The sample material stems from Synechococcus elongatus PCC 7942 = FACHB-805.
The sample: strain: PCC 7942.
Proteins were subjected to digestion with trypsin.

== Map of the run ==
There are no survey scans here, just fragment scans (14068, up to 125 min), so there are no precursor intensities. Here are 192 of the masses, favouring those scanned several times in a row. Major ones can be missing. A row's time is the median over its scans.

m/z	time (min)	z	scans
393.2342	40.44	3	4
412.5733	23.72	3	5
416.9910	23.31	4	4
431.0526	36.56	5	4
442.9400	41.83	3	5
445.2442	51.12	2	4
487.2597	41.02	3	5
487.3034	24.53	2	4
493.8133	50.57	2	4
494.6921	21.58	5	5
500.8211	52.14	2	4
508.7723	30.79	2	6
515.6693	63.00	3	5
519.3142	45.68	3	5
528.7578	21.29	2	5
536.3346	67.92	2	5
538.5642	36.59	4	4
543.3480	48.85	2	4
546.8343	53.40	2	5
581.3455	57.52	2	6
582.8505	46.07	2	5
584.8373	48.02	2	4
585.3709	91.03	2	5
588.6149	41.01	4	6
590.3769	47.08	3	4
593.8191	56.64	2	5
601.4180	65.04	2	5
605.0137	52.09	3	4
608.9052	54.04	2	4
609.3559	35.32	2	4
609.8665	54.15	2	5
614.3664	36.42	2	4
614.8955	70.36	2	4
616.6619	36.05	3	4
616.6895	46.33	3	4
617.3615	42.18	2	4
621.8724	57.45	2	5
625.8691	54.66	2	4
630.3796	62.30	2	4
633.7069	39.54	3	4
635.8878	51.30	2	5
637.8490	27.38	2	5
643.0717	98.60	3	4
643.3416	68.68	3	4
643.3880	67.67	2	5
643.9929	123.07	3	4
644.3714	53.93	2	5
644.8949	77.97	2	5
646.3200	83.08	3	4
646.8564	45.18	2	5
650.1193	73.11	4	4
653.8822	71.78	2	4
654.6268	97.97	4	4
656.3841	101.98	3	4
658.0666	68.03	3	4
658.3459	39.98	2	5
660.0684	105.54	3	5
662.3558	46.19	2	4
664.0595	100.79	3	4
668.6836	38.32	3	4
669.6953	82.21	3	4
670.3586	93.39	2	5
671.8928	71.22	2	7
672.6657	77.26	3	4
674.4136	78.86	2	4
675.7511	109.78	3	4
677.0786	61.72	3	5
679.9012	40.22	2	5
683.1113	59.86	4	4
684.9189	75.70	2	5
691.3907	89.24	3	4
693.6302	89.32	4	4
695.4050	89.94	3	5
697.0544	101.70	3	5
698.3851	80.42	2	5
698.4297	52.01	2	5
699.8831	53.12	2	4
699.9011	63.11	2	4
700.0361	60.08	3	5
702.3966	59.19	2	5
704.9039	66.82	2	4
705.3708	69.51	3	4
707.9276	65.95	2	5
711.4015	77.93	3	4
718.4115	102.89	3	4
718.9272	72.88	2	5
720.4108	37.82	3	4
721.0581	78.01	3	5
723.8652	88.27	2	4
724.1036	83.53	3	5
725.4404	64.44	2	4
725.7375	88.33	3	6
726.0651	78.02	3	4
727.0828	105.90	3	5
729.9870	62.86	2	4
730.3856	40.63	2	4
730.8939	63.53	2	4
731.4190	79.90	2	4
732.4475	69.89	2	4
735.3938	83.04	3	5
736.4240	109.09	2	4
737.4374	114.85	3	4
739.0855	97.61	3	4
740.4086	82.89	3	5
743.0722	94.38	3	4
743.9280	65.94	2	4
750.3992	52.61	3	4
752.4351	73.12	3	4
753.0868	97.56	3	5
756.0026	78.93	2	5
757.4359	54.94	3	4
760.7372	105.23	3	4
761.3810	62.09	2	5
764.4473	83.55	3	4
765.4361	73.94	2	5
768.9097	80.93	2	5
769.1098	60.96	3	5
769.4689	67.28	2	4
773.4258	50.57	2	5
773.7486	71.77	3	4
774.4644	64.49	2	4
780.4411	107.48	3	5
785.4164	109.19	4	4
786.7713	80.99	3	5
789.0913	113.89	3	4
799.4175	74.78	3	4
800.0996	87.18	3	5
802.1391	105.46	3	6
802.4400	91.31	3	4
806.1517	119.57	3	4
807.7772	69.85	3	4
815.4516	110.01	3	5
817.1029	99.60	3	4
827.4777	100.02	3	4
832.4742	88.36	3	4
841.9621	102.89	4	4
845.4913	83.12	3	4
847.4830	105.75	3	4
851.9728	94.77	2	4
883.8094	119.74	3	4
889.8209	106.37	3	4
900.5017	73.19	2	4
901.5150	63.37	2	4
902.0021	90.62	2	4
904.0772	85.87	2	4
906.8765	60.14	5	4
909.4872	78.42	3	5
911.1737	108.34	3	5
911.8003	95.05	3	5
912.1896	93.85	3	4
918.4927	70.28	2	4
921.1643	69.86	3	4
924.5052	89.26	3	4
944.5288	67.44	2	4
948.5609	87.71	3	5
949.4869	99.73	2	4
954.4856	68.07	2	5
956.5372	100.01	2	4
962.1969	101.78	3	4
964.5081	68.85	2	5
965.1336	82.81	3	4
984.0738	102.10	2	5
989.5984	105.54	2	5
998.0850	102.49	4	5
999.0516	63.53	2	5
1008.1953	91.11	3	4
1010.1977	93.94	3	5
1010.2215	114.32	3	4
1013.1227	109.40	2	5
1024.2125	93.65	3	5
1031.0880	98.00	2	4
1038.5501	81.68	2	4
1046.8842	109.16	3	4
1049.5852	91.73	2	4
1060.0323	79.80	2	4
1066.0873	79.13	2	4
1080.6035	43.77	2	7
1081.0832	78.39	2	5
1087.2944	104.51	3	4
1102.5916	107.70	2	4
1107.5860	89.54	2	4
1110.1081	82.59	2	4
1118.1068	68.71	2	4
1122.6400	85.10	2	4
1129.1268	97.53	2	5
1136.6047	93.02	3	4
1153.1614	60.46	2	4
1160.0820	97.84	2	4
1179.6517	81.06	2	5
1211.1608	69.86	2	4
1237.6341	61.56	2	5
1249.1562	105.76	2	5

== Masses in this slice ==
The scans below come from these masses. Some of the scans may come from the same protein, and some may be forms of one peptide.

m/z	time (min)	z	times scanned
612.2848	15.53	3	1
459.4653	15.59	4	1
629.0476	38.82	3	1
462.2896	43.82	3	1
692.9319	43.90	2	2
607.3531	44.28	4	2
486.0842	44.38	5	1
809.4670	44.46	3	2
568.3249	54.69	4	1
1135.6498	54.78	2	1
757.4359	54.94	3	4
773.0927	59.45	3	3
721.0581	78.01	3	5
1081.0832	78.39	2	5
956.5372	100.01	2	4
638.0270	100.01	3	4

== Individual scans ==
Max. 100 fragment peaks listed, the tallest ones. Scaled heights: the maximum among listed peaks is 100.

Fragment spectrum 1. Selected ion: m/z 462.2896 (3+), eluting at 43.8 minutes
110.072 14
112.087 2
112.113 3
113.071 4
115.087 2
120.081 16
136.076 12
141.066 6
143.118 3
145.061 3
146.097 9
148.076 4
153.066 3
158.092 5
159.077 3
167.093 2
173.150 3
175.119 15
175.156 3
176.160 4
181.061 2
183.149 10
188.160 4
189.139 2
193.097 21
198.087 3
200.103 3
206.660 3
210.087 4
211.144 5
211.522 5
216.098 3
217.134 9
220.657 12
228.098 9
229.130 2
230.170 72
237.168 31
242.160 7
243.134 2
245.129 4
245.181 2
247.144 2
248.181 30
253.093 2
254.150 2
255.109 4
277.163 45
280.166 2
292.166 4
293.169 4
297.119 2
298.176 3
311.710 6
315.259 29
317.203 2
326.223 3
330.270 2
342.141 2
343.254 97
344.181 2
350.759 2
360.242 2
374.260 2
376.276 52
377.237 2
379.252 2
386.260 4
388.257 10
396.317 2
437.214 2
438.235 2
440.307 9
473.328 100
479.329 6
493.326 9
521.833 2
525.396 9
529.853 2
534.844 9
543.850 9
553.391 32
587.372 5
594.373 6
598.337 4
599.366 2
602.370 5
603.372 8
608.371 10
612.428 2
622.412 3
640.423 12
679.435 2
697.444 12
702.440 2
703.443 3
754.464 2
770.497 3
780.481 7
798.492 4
Best hit: [+229.1629]-IPLSGTNPK[+229.1629] (prob. 0.99)
Annotation:
- y1, 376.276
- y2, 473.328
- y2^2, 237.168
- y3, 587.372
- b1, 343.254
- b2, 440.307
- b3, 553.391
- b4, 640.423
- b5, 697.444
- b6, 798.492
- b4-H2O, 622.412
- b5-H2O, 679.435
- b6-H2O, 780.481
- a1, 315.259
- a3, 525.396
- a4, 612.428
- a6, 770.497
- int(GT-H2O), 141.066
- int(SG), 145.061
- int(GT), 159.077
- int(PL-CO), 183.149
- int(TN-H2O), 198.087
- int(PL), 211.144
- int(TN), 216.098
- int(PLS-H2O), 280.166
- int(PLS), 298.176
- cleaved tag, 230.170

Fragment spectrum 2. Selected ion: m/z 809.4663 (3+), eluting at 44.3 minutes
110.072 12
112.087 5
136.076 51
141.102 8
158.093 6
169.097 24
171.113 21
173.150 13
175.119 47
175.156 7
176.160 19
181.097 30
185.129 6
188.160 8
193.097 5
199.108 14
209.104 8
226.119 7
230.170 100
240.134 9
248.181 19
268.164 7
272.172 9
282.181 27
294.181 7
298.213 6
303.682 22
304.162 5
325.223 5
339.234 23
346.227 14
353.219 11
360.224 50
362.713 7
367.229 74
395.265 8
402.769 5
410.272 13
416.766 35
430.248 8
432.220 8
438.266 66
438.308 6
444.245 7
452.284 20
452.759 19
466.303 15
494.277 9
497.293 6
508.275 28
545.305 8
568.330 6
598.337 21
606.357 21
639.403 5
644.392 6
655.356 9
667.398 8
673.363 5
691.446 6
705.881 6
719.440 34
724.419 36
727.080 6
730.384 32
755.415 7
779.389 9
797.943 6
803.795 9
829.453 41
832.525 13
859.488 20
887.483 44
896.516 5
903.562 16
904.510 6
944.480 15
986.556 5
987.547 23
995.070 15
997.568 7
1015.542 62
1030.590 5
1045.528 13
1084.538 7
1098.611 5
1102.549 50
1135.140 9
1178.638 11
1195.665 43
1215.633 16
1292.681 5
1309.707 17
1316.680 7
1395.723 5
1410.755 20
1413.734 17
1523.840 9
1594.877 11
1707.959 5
Best hit: [+229.1629]-HAPALLALTNPTTNSYK[+229.1629]R (prob. 0.99)
Annotation:
- y1, 175.119
- y5, 896.516
- y6, 997.568
- y7, 1098.611
- y8, 1195.665
- y8^2, 598.337
- y9, 1309.707
- y9^2, 655.356
- y10, 1410.755
- y10^2, 705.881
- y11, 1523.840
- y12, 1594.877
- y12^2, 797.943
- y13, 1707.959
- y16^2, 995.070
- y17^2, 1030.590
- b1, 367.229
- b2, 438.266
- b3^2, 268.164
- b4, 606.357
- b4^2, 303.682
- b5, 719.440
- b5^2, 360.224
- b6, 832.525
- b6^2, 416.766
- b7, 903.562
- b7^2, 452.284
- y1-NH3, 158.093
- y8-NH3, 1178.638
- y9-NH3, 1292.681
- y16-NH3^2, 986.556
- a1, 339.234
- a2, 410.272
- a5, 691.446
- precursor-NH3^3, 803.795
- int(AP-CO), 141.102
- int(AP), 169.097
- int(PT-CO), 171.113
- int(PT-H2O), 181.097
- int(AL), 185.129
- int(PT), 199.108
- int(APA), 240.134
- int(PAL), 282.181
- int(ALL), 298.213
- int(APAL), 353.219
- int(PALL), 395.265
- int(PALLA), 466.303
- imm(H), 110.072
- imm(R-NH3), 112.087
- imm(Y), 136.076
- cleaved tag, 230.170

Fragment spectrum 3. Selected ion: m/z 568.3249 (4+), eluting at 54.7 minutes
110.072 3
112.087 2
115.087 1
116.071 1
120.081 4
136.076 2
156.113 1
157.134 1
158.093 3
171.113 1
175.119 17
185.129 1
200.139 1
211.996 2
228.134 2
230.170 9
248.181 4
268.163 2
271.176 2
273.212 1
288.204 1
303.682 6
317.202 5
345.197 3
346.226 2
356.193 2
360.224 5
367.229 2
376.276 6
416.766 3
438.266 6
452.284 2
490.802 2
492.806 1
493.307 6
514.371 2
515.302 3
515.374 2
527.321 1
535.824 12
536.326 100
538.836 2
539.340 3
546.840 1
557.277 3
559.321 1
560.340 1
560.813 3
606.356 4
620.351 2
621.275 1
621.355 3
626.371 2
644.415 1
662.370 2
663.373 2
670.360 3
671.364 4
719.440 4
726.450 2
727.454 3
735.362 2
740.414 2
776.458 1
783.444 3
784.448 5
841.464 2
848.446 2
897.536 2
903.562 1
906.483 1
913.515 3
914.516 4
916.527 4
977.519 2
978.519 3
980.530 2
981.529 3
Relative to scan 2, the neutral mass is about 156.11 Da lighter. Recurring here: that scan's b3^2, b4, b4^2, b5, b5^2, b6^2, b7 and b7^2. Shifted by that mass: scan 2's y5 to 740.414 (y4 here), y6 to 841.464 (y5 here).
Best hit: [+229.1629]-HAPALLALTNPTTNSYK[+229.1629] (prob. 0.90)
Annotation:
- y1, 376.276
- y2, 539.340
- y3, 626.371
- y4, 740.414
- y5, 841.464
- b1, 367.229
- b2, 438.266
- b3^2, 268.163
- b4, 606.356
- b4^2, 303.682
- b5, 719.440
- b5^2, 360.224
- b6^2, 416.766
- b7, 903.562
- b7^2, 452.284
- imm(H), 110.072
- imm(Y), 136.076
- cleaved tag, 230.170

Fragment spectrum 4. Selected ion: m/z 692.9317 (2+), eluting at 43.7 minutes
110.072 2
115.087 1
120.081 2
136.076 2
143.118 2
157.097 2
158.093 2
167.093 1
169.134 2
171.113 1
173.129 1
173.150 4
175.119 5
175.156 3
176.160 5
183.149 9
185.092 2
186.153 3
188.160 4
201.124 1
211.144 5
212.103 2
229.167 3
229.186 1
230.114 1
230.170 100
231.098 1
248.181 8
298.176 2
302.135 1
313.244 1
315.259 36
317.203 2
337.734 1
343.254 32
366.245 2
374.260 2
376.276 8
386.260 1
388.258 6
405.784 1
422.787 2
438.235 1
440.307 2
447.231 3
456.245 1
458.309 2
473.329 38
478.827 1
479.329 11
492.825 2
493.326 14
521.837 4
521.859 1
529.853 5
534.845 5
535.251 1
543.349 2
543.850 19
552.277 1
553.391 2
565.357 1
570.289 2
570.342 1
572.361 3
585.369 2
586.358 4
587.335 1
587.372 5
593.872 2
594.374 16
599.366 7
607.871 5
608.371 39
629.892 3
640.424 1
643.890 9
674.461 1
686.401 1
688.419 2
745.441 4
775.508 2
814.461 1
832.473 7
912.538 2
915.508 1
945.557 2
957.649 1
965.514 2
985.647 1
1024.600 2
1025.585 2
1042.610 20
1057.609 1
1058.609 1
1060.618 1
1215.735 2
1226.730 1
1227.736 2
The same neutral mass as scan 1, in a different charge state and at about the same time. Recurring here: scan 1's b1, b2, b3, b4, y1, y2 and y3.
Best hit: [+229.1629]-IPLSGTNPK[+229.1629] (prob. 0.99)
Annotation:
- y1, 376.276
- y2, 473.329
- y3, 587.372
- y4, 688.419
- y5, 745.441
- y6, 832.473
- y7, 945.557
- y8, 1042.610
- b1, 343.254
- b2, 440.307
- b3, 553.391
- b4, 640.424
- b7, 912.538
- y3-NH3, 570.342
- y6-H2O, 814.461
- y8-H2O, 1024.600
- y8-NH3, 1025.585
- a1, 315.259
- int(PLS), 298.176
- int(PLSGT), 456.245
- int(PLSGTN), 570.289
- cleaved tag, 230.170

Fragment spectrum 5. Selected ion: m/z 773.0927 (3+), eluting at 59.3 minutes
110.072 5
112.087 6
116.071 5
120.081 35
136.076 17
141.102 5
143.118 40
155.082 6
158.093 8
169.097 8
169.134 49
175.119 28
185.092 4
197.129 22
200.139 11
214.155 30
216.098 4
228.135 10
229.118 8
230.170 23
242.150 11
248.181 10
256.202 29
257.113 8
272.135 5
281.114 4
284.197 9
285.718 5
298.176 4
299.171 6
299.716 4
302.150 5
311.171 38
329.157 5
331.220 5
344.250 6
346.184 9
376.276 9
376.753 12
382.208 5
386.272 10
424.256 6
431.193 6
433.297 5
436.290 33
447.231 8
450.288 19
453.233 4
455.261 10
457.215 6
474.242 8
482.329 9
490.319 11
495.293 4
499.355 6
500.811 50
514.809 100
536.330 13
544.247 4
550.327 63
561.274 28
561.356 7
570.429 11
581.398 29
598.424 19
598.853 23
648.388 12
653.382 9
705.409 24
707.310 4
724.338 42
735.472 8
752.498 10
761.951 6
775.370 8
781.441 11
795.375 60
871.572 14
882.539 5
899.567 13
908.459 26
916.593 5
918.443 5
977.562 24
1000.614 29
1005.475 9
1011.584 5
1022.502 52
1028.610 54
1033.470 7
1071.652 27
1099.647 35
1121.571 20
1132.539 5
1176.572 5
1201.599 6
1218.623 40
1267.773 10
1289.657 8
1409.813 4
Best hit: [+229.1629]-RLVPGFEAPVNLAYSQGNR (prob. 0.99)
Annotation:
- y1, 175.119
- y3, 346.184
- y4, 474.242
- y5, 561.274
- y6, 724.338
- y7, 795.375
- y8, 908.459
- y9, 1022.502
- y10, 1121.571
- y11, 1218.623
- y12, 1289.657
- b1, 386.272
- b2, 499.355
- b3, 598.424
- b3^2, 299.716
- b5, 752.498
- b5^2, 376.753
- b6, 899.567
- b6^2, 450.288
- b7, 1028.610
- b7^2, 514.809
- b8, 1099.647
- b8^2, 550.327
- b9^2, 598.853
- b10^2, 648.388
- b11, 1409.813
- b11^2, 705.409
- b12^2, 761.951
- y1-NH3, 158.093
- y2-NH3, 272.135
- y3-NH3, 329.157
- y4-NH3, 457.215
- y5-NH3, 544.247
- y6-NH3, 707.310
- y9-NH3, 1005.475
- y11-NH3, 1201.599
- b2-NH3, 482.329
- b3-NH3, 581.398
- b5-NH3, 735.472
- b6-NH3, 882.539
- b7-NH3, 1011.584
- a3, 570.429
- a6, 871.572
- a7, 1000.614
- a8, 1071.652
- int(AP-CO), 141.102
- int(PG), 155.082
- int(AP), 169.097
- int(VP-CO), 169.134
- int(VP), 197.129
- int(NL-CO), 200.139
- int(SQ), 216.098
- int(NL), 228.135
- int(NLA), 299.171
- int(PGF), 302.150
- int(PVN), 311.171
- int(APVN), 382.208
- int(PVNL), 424.256
- int(PGFE), 431.193
- int(PVNLA), 495.293
- imm(R-NH3), 112.087
- imm(F), 120.081
- imm(Y), 136.076
- cleaved tag, 230.170

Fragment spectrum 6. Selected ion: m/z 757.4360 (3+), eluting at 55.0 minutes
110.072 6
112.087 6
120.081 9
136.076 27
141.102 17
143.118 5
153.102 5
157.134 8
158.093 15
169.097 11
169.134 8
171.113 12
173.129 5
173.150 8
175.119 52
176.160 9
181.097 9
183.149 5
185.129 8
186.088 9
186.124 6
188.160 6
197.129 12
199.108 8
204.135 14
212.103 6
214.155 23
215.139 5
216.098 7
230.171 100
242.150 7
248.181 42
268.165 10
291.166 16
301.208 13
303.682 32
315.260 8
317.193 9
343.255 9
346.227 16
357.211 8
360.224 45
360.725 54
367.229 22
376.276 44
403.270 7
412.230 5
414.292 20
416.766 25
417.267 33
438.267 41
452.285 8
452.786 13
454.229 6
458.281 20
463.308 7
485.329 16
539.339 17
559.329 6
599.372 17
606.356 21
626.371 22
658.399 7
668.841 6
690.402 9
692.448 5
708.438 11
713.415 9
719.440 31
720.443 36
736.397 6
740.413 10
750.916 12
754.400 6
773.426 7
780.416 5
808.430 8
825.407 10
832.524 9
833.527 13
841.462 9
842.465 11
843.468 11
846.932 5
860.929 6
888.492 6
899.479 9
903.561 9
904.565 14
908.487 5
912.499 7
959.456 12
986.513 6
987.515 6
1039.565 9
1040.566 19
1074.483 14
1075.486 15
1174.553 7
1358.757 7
Same neutral mass as scan 3, in a different charge state and at about the same time. Recurring here: scan 3's b6^2, b7, b7^2, y1, y2, y3, y4 and y5.
Best hit: [+229.1629]-HAPALLALTNPTTNSYK[+229.1629] (prob. 0.99)
Annotation:
- y1, 376.276
- y2, 539.339
- y3, 626.371
- y4, 740.413
- y5, 841.462
- y7, 1039.565
- b1, 367.229
- b2, 438.267
- b3^2, 268.165
- b4, 606.356
- b4^2, 303.682
- b5, 719.440
- b5^2, 360.224
- b6, 832.524
- b6^2, 416.766
- b7, 903.561
- b7^2, 452.285
- y5-H2O^2, 412.230
- imm(H), 110.072
- imm(Y), 136.076
- cleaved tag, 230.171

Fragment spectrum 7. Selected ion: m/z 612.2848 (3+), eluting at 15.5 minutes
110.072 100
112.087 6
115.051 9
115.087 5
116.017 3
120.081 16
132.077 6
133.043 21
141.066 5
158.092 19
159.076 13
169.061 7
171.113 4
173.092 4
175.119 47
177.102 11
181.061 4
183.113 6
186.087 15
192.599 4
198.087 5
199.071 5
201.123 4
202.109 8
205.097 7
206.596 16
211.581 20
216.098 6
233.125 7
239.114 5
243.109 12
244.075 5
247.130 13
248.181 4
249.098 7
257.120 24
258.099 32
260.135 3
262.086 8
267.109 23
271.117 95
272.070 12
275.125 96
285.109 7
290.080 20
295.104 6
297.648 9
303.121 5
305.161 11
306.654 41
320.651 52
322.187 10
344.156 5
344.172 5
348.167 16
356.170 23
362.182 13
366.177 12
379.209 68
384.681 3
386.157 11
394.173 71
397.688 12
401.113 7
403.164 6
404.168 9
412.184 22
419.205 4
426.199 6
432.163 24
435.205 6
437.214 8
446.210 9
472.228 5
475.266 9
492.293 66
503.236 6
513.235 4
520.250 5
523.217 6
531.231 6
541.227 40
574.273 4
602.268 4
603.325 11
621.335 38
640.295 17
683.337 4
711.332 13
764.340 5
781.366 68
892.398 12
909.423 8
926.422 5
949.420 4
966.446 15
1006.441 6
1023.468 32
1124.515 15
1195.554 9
Best hit: HHHEVATGGQC[+57.0215]ELGFR (prob. 0.99)
Annotation:
- y1, 175.119
- y2, 322.187
- y3, 379.209
- y4, 492.293
- y5, 621.335
- y6, 781.366
- y7, 909.423
- y8, 966.446
- y9, 1023.468
- y10, 1124.515
- y11, 1195.554
- b2, 275.125
- b3, 412.184
- b3^2, 206.596
- b4, 541.227
- b4^2, 271.117
- b5, 640.295
- b5^2, 320.651
- b6, 711.332
- b6^2, 356.170
- b8^2, 435.205
- b9, 926.422
- y1-NH3, 158.092
- y2-NH3, 305.161
- y3-NH3, 362.182
- y4-NH3, 475.266
- y5-H2O, 603.325
- y6-NH3, 764.340
- y7-NH3, 892.398
- y7-H2O^2, 446.210
- y8-NH3, 949.420
- y9-NH3, 1006.441
- y9-H2O^2, 503.236
- b3-H2O, 394.173
- b4-H2O, 523.217
- b7-H2O^2, 397.688
- b8-H2O^2, 426.199
- a2, 247.130
- a4, 513.235
- a6, 683.337
- int(GG), 115.051
- int(TG-H2O), 141.066
- int(TG), 159.076
- int(VA), 171.113
- int(AT), 173.092
- int(GF-CO), 177.102
- int(GQ), 186.087
- int(TGG-H2O), 198.087
- int(GF), 205.097
- int(TGG), 216.098
- int(HE-CO), 239.114
- int(GGQ), 243.109
- int(HE-H2O), 249.098
- int(C[+57.0215]E-CO), 262.086
- int(HE), 267.109
- int(C[+57.0215]E-H2O), 272.070
- int(C[+57.0215]E), 290.080
- int(TGGQ), 344.156
- int(HEV-H2O), 348.167
- int(HEV), 366.177
- int(HHE-H2O), 386.157
- int(C[+57.0215]EL), 403.164
- int(HHE), 404.168
- int(HEVA), 437.214
- imm(H), 110.072
- imm(R-NH3), 112.087
- imm(F), 120.081
- imm(C(cam)), 133.043

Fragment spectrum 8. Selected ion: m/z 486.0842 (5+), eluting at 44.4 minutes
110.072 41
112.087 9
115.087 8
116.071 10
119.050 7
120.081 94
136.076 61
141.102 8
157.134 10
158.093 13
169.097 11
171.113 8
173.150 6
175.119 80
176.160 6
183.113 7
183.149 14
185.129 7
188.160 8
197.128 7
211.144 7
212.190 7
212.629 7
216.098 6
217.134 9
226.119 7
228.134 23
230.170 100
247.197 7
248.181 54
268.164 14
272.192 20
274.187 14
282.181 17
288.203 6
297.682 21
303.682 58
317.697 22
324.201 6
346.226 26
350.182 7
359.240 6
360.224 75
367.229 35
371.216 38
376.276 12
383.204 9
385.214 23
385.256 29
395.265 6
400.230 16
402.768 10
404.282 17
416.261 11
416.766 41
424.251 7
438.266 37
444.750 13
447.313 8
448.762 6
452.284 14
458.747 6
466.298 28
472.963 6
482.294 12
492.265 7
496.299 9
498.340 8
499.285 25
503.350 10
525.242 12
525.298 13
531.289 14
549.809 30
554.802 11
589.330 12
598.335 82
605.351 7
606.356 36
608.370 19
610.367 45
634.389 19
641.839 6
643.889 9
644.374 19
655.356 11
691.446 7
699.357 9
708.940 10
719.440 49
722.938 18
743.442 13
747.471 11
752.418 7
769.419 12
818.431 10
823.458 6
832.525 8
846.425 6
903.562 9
Same neutral mass as scan 2, in a different charge state and at about the same time. Shared peaks include scan 2's b5^2, b6, b6^2, b7, b7^2, y1, y8^2 and y9^2.
Best hit: [+229.1629]-HAPALLALTNPTTNSYK[+229.1629]R (prob. 0.99)
Annotation:
- y1, 175.119
- y5^2, 448.762
- y6^2, 499.285
- y7^2, 549.809
- y8^2, 598.335
- y9^2, 655.356
- b1, 367.229
- b2, 438.266
- b3^2, 268.164
- b4, 606.356
- b4^2, 303.682
- b5, 719.440
- b5^2, 360.224
- b6, 832.525
- b6^2, 416.766
- b7, 903.562
- b7^2, 452.284
- y1-NH3, 158.093
- y8-H2O^2, 589.330
- a5, 691.446
- int(PAL), 282.181
- int(PALL), 395.265
- imm(H), 110.072
- imm(R-NH3), 112.087
- imm(Y), 136.076
- cleaved tag, 230.170

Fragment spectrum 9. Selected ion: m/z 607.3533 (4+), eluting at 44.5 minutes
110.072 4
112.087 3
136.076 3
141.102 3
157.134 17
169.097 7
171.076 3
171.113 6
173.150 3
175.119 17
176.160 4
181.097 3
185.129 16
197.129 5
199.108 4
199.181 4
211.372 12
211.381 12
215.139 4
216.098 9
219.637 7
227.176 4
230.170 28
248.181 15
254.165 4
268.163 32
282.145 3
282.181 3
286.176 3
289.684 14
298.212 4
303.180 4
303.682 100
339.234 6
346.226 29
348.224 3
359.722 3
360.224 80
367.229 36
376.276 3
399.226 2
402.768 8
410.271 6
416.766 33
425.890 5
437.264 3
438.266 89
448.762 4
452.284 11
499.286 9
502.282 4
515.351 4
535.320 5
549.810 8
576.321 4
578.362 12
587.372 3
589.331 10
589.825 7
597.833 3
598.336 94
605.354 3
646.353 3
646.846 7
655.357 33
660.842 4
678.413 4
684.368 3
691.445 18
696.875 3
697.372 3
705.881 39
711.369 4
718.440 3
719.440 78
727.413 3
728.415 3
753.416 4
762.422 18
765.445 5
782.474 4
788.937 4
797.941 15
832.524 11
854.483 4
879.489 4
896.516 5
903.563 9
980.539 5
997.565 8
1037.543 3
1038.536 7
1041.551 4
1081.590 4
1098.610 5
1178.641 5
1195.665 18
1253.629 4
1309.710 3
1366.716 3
Same neutral mass as scan 8, in a different charge state and at about the same time. The peaks in common include scan 8's b7, b7^2, y1, y5^2, y6^2, y7^2, y8^2 and y9^2.
Best hit: [+229.1629]-HAPALLALTNPTTNSYK[+229.1629]R (prob. 0.99)
Annotation:
- y1, 175.119
- y3^2, 348.224
- y4, 782.474
- y5, 896.516
- y5^2, 448.762
- y6, 997.565
- y6^2, 499.286
- y7, 1098.610
- y7^2, 549.810
- y8, 1195.665
- y8^2, 598.336
- y8^3, 399.226
- y9, 1309.710
- y9^2, 655.357
- y10^2, 705.881
- y11^2, 762.422
- y12^2, 797.941
- y13^2, 854.483
- b1, 367.229
- b2, 438.266
- b2^2, 219.637
- b3, 535.320
- b3^2, 268.163
- b4^2, 303.682
- b5, 719.440
- b5^2, 360.224
- b6, 832.524
- b6^2, 416.766
- b7, 903.563
- b7^2, 452.284
- y2-NH3, 515.351
- y3-NH3, 678.413
- y4-NH3, 765.445
- y5-NH3, 879.489
- y6-NH3, 980.539
- y7-NH3, 1081.590
- y8-NH3, 1178.641
- y8-H2O^2, 589.331
- y8-NH3^2, 589.825
- y9-H2O^2, 646.353
- y9-NH3^2, 646.846
- y10-H2O^2, 696.875
- y10-NH3^2, 697.372
- y11-H2O^2, 753.416
- y12-H2O^2, 788.937
- a1, 339.234
- a2, 410.271
- a5, 691.445
- int(AP-CO), 141.102
- int(AL-CO), 157.134
- int(AP), 169.097
- int(PT-CO), 171.113
- int(PT-H2O), 181.097
- int(AL), 185.129
- int(LT-H2O), 197.129
- int(PT), 199.108
- int(LL-CO), 199.181
- int(LT), 215.139
- int(TN), 216.098
- int(LL), 227.176
- int(PAL), 282.181
- int(ALT), 286.176
- int(ALL), 298.212
- imm(H), 110.072
- imm(R-NH3), 112.087
- imm(Y), 136.076
- cleaved tag, 230.170

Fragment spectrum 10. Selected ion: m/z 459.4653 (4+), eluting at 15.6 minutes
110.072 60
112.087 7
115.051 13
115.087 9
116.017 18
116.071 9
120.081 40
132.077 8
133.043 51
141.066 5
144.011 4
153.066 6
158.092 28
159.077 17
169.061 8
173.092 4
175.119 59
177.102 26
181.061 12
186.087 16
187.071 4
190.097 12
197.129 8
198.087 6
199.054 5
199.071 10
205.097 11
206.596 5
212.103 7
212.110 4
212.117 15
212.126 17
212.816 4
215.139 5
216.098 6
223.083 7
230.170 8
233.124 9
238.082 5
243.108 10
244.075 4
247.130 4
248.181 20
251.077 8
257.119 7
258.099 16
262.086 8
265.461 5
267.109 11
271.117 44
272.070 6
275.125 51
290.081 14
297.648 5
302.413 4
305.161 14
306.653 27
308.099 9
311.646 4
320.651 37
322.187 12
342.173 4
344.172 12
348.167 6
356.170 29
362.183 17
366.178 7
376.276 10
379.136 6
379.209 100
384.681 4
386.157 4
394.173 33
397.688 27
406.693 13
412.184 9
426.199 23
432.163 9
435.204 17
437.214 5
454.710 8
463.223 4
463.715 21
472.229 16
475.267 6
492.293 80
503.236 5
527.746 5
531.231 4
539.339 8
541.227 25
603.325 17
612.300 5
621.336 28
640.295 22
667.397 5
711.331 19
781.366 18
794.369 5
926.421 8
The same neutral mass as scan 7, in a different charge state and at about the same time. The peaks in common include scan 7's b8^2, b9, y1, y2, y3, y4, y5 and y6.
Best hit: HHHEVATGGQC[+57.0215]ELGFR (prob. 0.99)
Annotation:
- y1, 175.119
- y2, 322.187
- y3, 379.209
- y4, 492.293
- y5, 621.336
- y6, 781.366
- b2, 275.125
- b3, 412.184
- b3^2, 206.596
- b4, 541.227
- b4^2, 271.117
- b5, 640.295
- b5^2, 320.651
- b6, 711.331
- b6^2, 356.170
- b7^2, 406.693
- b8^2, 435.204
- b9, 926.421
- b9^2, 463.715
- b10^2, 527.746
- y1-NH3, 158.092
- y2-NH3, 305.161
- y3-NH3, 362.183
- y4-NH3, 475.267
- y5-H2O, 603.325
- y9-H2O^2, 503.236
- b3-H2O, 394.173
- b5-H2O^2, 311.646
- b7-H2O, 794.369
- b7-H2O^2, 397.688
- b8-H2O^2, 426.199
- b9-H2O^2, 454.710
- a2, 247.130
- a5, 612.300
- int(GG), 115.051
- int(TG-H2O), 141.066
- int(TG), 159.077
- int(AT), 173.092
- int(GF-CO), 177.102
- int(GQ), 186.087
- int(TGG-H2O), 198.087
- int(GF), 205.097
- int(TGG), 216.098
- int(GGQ), 243.108
- int(C[+57.0215]E-CO), 262.086
- int(HE), 267.109
- int(C[+57.0215]E-H2O), 272.070
- int(C[+57.0215]E), 290.081
- int(HEV-H2O), 348.167
- int(HEV), 366.178
- int(HEVA), 437.214
- imm(H), 110.072
- imm(R-NH3), 112.087
- imm(F), 120.081
- imm(C(cam)), 133.043

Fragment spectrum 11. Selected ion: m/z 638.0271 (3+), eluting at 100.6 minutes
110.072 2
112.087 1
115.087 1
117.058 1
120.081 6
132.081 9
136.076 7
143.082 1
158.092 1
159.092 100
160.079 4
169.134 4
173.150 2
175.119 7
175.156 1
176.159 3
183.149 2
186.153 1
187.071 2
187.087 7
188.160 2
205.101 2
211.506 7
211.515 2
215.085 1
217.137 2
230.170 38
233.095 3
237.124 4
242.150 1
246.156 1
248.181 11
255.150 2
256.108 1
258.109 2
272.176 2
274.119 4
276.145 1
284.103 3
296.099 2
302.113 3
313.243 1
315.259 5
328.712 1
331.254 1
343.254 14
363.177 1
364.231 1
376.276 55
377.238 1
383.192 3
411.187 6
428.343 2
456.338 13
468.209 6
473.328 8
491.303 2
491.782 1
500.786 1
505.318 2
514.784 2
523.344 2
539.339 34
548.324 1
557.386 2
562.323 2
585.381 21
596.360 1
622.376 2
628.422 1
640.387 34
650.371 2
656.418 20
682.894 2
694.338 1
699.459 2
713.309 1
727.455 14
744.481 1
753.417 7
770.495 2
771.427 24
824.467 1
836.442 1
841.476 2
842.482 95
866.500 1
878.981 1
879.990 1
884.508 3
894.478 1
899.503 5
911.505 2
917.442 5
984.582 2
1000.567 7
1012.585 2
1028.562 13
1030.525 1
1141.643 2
Best hit: [+229.1629]-LIEAADWLMTYK[+229.1629] (prob. 0.99)
Annotation:
- y1, 376.276
- y2, 539.339
- y3, 640.387
- y4, 771.427
- y5, 884.508
- b1, 343.254
- b2, 456.338
- b3, 585.381
- b4, 656.418
- b5, 727.455
- b6, 842.482
- b7, 1028.562
- b8, 1141.643
- y3-H2O, 622.376
- y4-H2O, 753.417
- y5-H2O, 866.500
- b6-H2O, 824.467
- a1, 315.259
- a2, 428.343
- a3, 557.386
- a4, 628.422
- a5, 699.459
- a7, 1000.567
- int(AA-CO), 115.087
- int(AA), 143.082
- int(AD), 187.071
- int(MT-CO), 205.101
- int(MT-H2O), 215.085
- int(MT), 233.095
- int(AAD), 258.109
- int(DW-CO), 274.119
- int(DW), 302.113
- imm(Y), 136.076
- imm(W), 159.092
- cleaved tag, 230.170

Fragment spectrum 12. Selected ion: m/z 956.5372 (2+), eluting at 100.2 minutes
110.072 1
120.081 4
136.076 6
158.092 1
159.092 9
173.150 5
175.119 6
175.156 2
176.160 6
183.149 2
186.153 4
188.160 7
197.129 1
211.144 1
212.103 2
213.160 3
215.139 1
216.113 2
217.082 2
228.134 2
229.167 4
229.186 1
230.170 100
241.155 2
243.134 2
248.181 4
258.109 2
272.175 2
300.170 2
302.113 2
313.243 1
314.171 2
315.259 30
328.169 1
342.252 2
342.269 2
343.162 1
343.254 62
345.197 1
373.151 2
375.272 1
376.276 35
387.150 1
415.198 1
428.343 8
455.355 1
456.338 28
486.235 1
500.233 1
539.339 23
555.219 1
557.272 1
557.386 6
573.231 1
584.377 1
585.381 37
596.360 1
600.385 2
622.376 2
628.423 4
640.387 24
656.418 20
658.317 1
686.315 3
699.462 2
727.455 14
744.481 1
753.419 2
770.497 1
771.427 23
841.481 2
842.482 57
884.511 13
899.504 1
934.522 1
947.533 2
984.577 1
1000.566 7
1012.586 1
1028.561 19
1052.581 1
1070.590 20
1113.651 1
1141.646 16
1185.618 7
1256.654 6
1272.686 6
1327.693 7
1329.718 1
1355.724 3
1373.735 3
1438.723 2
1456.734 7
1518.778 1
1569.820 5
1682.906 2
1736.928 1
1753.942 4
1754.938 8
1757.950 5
The same neutral mass as scan 11, at another charge and at about the same time. Shared peaks include that scan's b6, b7, b8, y1, y2, y3, y4 and y5.
Best hit: [+229.1629]-LIEAADWLMTYK[+229.1629] (prob. 0.99)
Annotation:
- y1, 376.276
- y2, 539.339
- y3, 640.387
- y4, 771.427
- y5, 884.511
- y6, 1070.590
- y7, 1185.618
- y8, 1256.654
- y9, 1327.693
- y10, 1456.734
- y11, 1569.820
- b1, 343.254
- b2, 456.338
- b3, 585.381
- b4, 656.418
- b5, 727.455
- b6, 842.482
- b7, 1028.561
- b8, 1141.646
- b9, 1272.686
- b10, 1373.735
- y3-H2O, 622.376
- y4-H2O, 753.419
- y6-H2O, 1052.581
- y10-H2O, 1438.723
- b10-H2O, 1355.724
- b11-H2O, 1518.778
- a1, 315.259
- a2, 428.343
- a3, 557.386
- a4, 628.423
- a5, 699.462
- a7, 1000.566
- a8, 1113.651
- precursor-H2O^2, 947.533
- int(IE-CO), 215.139
- int(IE), 243.134
- int(AAD), 258.109
- int(WL-CO), 272.175
- int(WL), 300.170
- int(DW), 302.113
- int(IEA), 314.171
- int(ADW), 373.151
- int(EAAD), 387.150
- int(DWL), 415.198
- int(ADWL), 486.235
- imm(Y), 136.076
- imm(W), 159.092
- cleaved tag, 230.170

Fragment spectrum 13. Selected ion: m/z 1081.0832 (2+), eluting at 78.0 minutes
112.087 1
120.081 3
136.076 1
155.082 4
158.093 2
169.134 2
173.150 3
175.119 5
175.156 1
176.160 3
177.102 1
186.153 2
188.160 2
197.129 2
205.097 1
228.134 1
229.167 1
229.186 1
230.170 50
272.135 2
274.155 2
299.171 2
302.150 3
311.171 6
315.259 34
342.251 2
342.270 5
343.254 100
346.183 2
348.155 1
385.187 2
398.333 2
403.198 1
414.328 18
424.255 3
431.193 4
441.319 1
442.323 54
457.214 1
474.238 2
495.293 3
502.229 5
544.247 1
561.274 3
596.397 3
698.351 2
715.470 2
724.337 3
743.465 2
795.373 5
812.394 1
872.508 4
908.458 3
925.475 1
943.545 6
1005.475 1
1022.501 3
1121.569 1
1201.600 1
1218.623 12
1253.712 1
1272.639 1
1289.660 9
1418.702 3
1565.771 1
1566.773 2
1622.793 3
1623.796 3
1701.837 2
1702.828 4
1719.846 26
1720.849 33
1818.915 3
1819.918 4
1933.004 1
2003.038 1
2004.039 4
Compared with scan 5, the neutral mass is about 156.10 Da lighter. Shared peaks include scan 5's y5, y6, y7, y8, y9, y10, y11 and y12. Shifted by that mass: scan 5's b2 to 343.254 (b1 here), b3 to 442.323 (b2 here), b5 to 596.397 (b4 here), b6 to 743.465 (b5 here), b7 to 872.508 (b6 here).
Best hit: [+229.1629]-LVPGFEAPVNLAYSQGNR (prob. 0.99)
Annotation:
- y1, 175.119
- y3, 346.183
- y4, 474.238
- y5, 561.274
- y6, 724.337
- y7, 795.373
- y8, 908.458
- y9, 1022.501
- y10, 1121.569
- y11, 1218.623
- y12, 1289.660
- y13, 1418.702
- y14, 1565.771
- y15, 1622.793
- y16, 1719.846
- y17, 1818.915
- b1, 343.254
- b2, 442.323
- b4, 596.397
- b5, 743.465
- b6, 872.508
- b7, 943.545
- b10, 1253.712
- y1-NH3, 158.093
- y2-NH3, 272.135
- y4-NH3, 457.214
- y5-NH3, 544.247
- y9-NH3, 1005.475
- y11-NH3, 1201.600
- y12-NH3, 1272.639
- y16-H2O, 1701.837
- y16-NH3, 1702.828
- a1, 315.259
- a2, 414.328
- a5, 715.470
- int(PG), 155.082
- int(VP-CO), 169.134
- int(GF-CO), 177.102
- int(VP), 197.129
- int(GF), 205.097
- int(NL), 228.134
- int(NLA), 299.171
- int(PGF), 302.150
- int(PVN), 311.171
- int(FEA), 348.155
- int(PVNL), 424.255
- int(PGFE), 431.193
- int(PVNLA), 495.293
- int(PGFEA), 502.229
- imm(R-NH3), 112.087
- imm(F), 120.081
- imm(Y), 136.076
- cleaved tag, 230.170
- y14 isotope, 1566.773
- y15 isotope, 1623.796
- y16 isotope, 1720.849
- y17 isotope, 1819.918

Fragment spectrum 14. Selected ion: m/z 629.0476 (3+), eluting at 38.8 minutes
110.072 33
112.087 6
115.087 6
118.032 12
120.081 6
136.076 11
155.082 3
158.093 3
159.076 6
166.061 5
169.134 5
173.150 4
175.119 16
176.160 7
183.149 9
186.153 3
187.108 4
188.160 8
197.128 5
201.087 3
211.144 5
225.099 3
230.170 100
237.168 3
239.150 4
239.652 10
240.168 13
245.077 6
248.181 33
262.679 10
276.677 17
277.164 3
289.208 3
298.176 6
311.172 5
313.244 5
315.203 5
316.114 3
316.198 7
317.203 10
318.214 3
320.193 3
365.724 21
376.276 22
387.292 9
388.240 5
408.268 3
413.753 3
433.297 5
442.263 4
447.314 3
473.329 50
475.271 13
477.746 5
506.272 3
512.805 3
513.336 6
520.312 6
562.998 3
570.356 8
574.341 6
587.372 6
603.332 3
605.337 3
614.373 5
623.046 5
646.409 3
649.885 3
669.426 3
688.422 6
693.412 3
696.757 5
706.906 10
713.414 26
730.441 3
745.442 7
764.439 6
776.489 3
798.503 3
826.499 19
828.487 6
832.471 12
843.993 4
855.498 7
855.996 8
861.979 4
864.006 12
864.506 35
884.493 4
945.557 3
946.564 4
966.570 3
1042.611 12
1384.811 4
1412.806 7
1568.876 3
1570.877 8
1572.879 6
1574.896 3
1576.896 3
Relative to scan 4, the neutral mass is about 500.27 Da heavier. Shared peaks include that scan's y1, y2, y3, y4, y5, y6, y7 and y8. Moved by the same mass: scan 4's b7 to 1412.806 (b12 here).
Best hit: [+229.1629]-SASVRIPLSGTNPK[+229.1629] (prob. 0.99)
Annotation:
- y1, 376.276
- y2, 473.329
- y2^2, 237.168
- y3, 587.372
- y4, 688.422
- y5, 745.442
- y6, 832.471
- y7, 945.557
- y8, 1042.611
- b1, 317.203
- b2, 388.240
- b3, 475.271
- b4, 574.341
- b5, 730.441
- b5^2, 365.724
- b11^2, 649.885
- b12, 1412.806
- b12^2, 706.906
- y8-H2O^2, 512.805
- b5-NH3, 713.414
- b6-NH3, 826.499
- b6-NH3^2, 413.753
- a1, 289.208
- a12, 1384.811
- precursor-H2O^3, 623.046
- int(PLS), 298.176
- imm(R-NH3), 112.087
- cleaved tag, 230.170

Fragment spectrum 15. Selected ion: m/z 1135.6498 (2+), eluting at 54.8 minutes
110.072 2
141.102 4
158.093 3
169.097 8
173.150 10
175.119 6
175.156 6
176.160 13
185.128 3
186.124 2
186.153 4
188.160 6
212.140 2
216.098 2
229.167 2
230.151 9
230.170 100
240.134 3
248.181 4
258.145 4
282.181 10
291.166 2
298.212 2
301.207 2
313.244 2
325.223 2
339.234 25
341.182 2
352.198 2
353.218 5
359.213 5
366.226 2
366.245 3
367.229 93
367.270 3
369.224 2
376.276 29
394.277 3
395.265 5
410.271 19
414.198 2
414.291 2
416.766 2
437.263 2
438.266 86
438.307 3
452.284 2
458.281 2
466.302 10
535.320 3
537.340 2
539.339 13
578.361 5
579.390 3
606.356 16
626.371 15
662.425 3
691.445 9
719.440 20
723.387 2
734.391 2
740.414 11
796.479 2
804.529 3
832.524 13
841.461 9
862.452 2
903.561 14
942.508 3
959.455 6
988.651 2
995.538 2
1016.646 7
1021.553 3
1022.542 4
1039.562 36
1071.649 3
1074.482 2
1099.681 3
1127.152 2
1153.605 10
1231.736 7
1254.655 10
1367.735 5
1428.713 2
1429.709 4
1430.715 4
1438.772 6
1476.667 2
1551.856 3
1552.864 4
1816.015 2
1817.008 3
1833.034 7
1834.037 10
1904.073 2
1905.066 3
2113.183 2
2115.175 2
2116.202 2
The same neutral mass as scan 6, in a different charge state and at about the same time. Shared peaks include that scan's b6, b7, y1, y2, y3, y4, y5 and y7.
Best hit: [+229.1629]-HAPALLALTNPTTNSYK[+229.1629] (prob. 0.99)
Annotation:
- y1, 376.276
- y2, 539.339
- y3, 626.371
- y4, 740.414
- y5, 841.461
- y6, 942.508
- y7, 1039.562
- y8, 1153.605
- y9, 1254.655
- y10, 1367.735
- y11, 1438.772
- y12, 1551.856
- y15, 1833.034
- y16, 1904.073
- b1, 367.229
- b2, 438.266
- b3, 535.320
- b4, 606.356
- b5, 719.440
- b6, 832.524
- b7, 903.561
- b8, 1016.646
- b10, 1231.736
- y4-NH3, 723.387
- y7-H2O, 1021.553
- y7-NH3, 1022.542
- y15-NH3, 1816.015
- b9-H2O, 1099.681
- a1, 339.234
- a2, 410.271
- a4, 578.361
- a5, 691.445
- a6, 804.529
- a8, 988.651
- int(AP-CO), 141.102
- int(AP), 169.097
- int(AL), 185.128
- int(TN), 216.098
- int(APA), 240.134
- int(PAL), 282.181
- int(ALL), 298.212
- int(APAL), 353.218
- int(PALL), 395.265
- int(TNPT), 414.198
- int(PALLA), 466.302
- int(PALLAL), 579.390
- imm(H), 110.072
- cleaved tag, 230.170
- y12 isotope, 1552.864
- y15-NH3 isotope, 1817.008
- y15 isotope, 1834.037
- y16 isotope, 1905.066

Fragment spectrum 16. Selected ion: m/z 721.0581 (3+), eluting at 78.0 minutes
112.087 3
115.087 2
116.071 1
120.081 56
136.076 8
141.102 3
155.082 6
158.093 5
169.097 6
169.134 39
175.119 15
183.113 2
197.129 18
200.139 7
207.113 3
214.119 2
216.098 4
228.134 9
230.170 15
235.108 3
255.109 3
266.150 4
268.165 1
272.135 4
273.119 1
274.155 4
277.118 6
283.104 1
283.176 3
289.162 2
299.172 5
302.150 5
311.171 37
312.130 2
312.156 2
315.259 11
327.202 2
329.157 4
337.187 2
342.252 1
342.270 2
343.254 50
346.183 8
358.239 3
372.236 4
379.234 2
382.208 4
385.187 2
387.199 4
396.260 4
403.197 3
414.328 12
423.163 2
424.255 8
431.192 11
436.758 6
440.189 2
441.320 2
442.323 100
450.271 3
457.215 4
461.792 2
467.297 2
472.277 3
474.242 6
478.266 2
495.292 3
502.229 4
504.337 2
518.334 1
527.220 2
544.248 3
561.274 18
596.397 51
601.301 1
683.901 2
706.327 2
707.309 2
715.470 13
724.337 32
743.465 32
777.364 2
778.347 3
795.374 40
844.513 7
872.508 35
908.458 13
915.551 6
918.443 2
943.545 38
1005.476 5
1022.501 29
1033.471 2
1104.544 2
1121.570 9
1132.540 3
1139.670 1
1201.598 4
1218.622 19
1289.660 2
Same neutral mass as scan 13, in a different charge state and at about the same time. The peaks in common include that scan's y5, y6, y7, y8, y9, y10, y11 and y12.
Best hit: [+229.1629]-LVPGFEAPVNLAYSQGNR (prob. 0.99)
Annotation:
- y1, 175.119
- y2, 289.162
- y3, 346.183
- y4, 474.242
- y5, 561.274
- y6, 724.337
- y7, 795.374
- y8, 908.458
- y9, 1022.501
- y10, 1121.570
- y11, 1218.622
- y12, 1289.660
- b1, 343.254
- b2, 442.323
- b4, 596.397
- b5, 743.465
- b6, 872.508
- b7, 943.545
- b9, 1139.670
- y1-NH3, 158.093
- y2-NH3, 272.135
- y3-NH3, 329.157
- y4-NH3, 457.215
- y5-NH3, 544.248
- y6-H2O, 706.327
- y6-NH3, 707.309
- y7-H2O, 777.364
- y7-NH3, 778.347
- y9-NH3, 1005.476
- y10-NH3, 1104.544
- y11-NH3, 1201.598
- y11-NH3^2, 601.301
- a1, 315.259
- a2, 414.328
- a5, 715.470
- a6, 844.513
- a7, 915.551
- int(AP-CO), 141.102
- int(PG), 155.082
- int(AP), 169.097
- int(VP-CO), 169.134
- int(VP), 197.129
- int(NL-CO), 200.139
- int(AY-CO), 207.113
- int(VN), 214.119
- int(SQ), 216.098
- int(NL), 228.134
- int(AY), 235.108
- int(SQG-H2O), 255.109
- int(APV), 268.165
- int(SQG), 273.119
- int(FE), 277.118
- int(NLA), 299.172
- int(PGF), 302.150
- int(PVN), 311.171
- int(VNL), 327.202
- int(APVN), 382.208
- int(PVNL), 424.255
- int(PGFE), 431.192
- int(PVNLA), 495.292
- int(PGFEA), 502.229
- imm(R-NH3), 112.087
- imm(F), 120.081
- imm(Y), 136.076
- cleaved tag, 230.170

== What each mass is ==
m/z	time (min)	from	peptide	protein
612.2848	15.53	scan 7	HHHEVATGGQC[+57.0215]ELGFR	Glutamine synthetase (Q31L83)
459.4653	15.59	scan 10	HHHEVATGGQC[+57.0215]ELGFR	Glutamine synthetase (Q31L83)
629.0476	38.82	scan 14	[+229.1629]-SASVRIPLSGTNPK[+229.1629]	Glutamine synthetase (Q31L83)
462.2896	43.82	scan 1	[+229.1629]-IPLSGTNPK[+229.1629]	Glutamine synthetase (Q31L83)
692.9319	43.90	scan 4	[+229.1629]-IPLSGTNPK[+229.1629]	Glutamine synthetase (Q31L83)
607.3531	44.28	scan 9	[+229.1629]-HAPALLALTNPTTNSYK[+229.1629]R	Glutamine synthetase (Q31L83)
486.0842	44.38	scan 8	[+229.1629]-HAPALLALTNPTTNSYK[+229.1629]R	Glutamine synthetase (Q31L83)
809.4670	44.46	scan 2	[+229.1629]-HAPALLALTNPTTNSYK[+229.1629]R	Glutamine synthetase (Q31L83)
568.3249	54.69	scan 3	[+229.1629]-HAPALLALTNPTTNSYK[+229.1629]	Glutamine synthetase (Q31L83)
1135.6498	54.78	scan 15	[+229.1629]-HAPALLALTNPTTNSYK[+229.1629]	Glutamine synthetase (Q31L83)
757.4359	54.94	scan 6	[+229.1629]-HAPALLALTNPTTNSYK[+229.1629]	Glutamine synthetase (Q31L83)
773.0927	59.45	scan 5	[+229.1629]-RLVPGFEAPVNLAYSQGNR	Glutamine synthetase (Q31L83)
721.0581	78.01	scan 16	[+229.1629]-LVPGFEAPVNLAYSQGNR	Glutamine synthetase (Q31L83)
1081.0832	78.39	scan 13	[+229.1629]-LVPGFEAPVNLAYSQGNR	Glutamine synthetase (Q31L83)
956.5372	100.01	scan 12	[+229.1629]-LIEAADWLMTYK[+229.1629]	Glutamine synthetase (Q31L83)
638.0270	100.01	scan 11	[+229.1629]-LIEAADWLMTYK[+229.1629]	Glutamine synthetase (Q31L83)

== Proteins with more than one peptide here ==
- Scans 1, 2, 3, 4, 5, 6, 7, 8, 9, 10, 11, 12, 13, 14, 15 and 16: 8 peptides of Glutamine synthetase (Synpcc7942_2156, Q31L83). These scans cover residues 212-227, 231-242 and 307-356 of its 473 residues.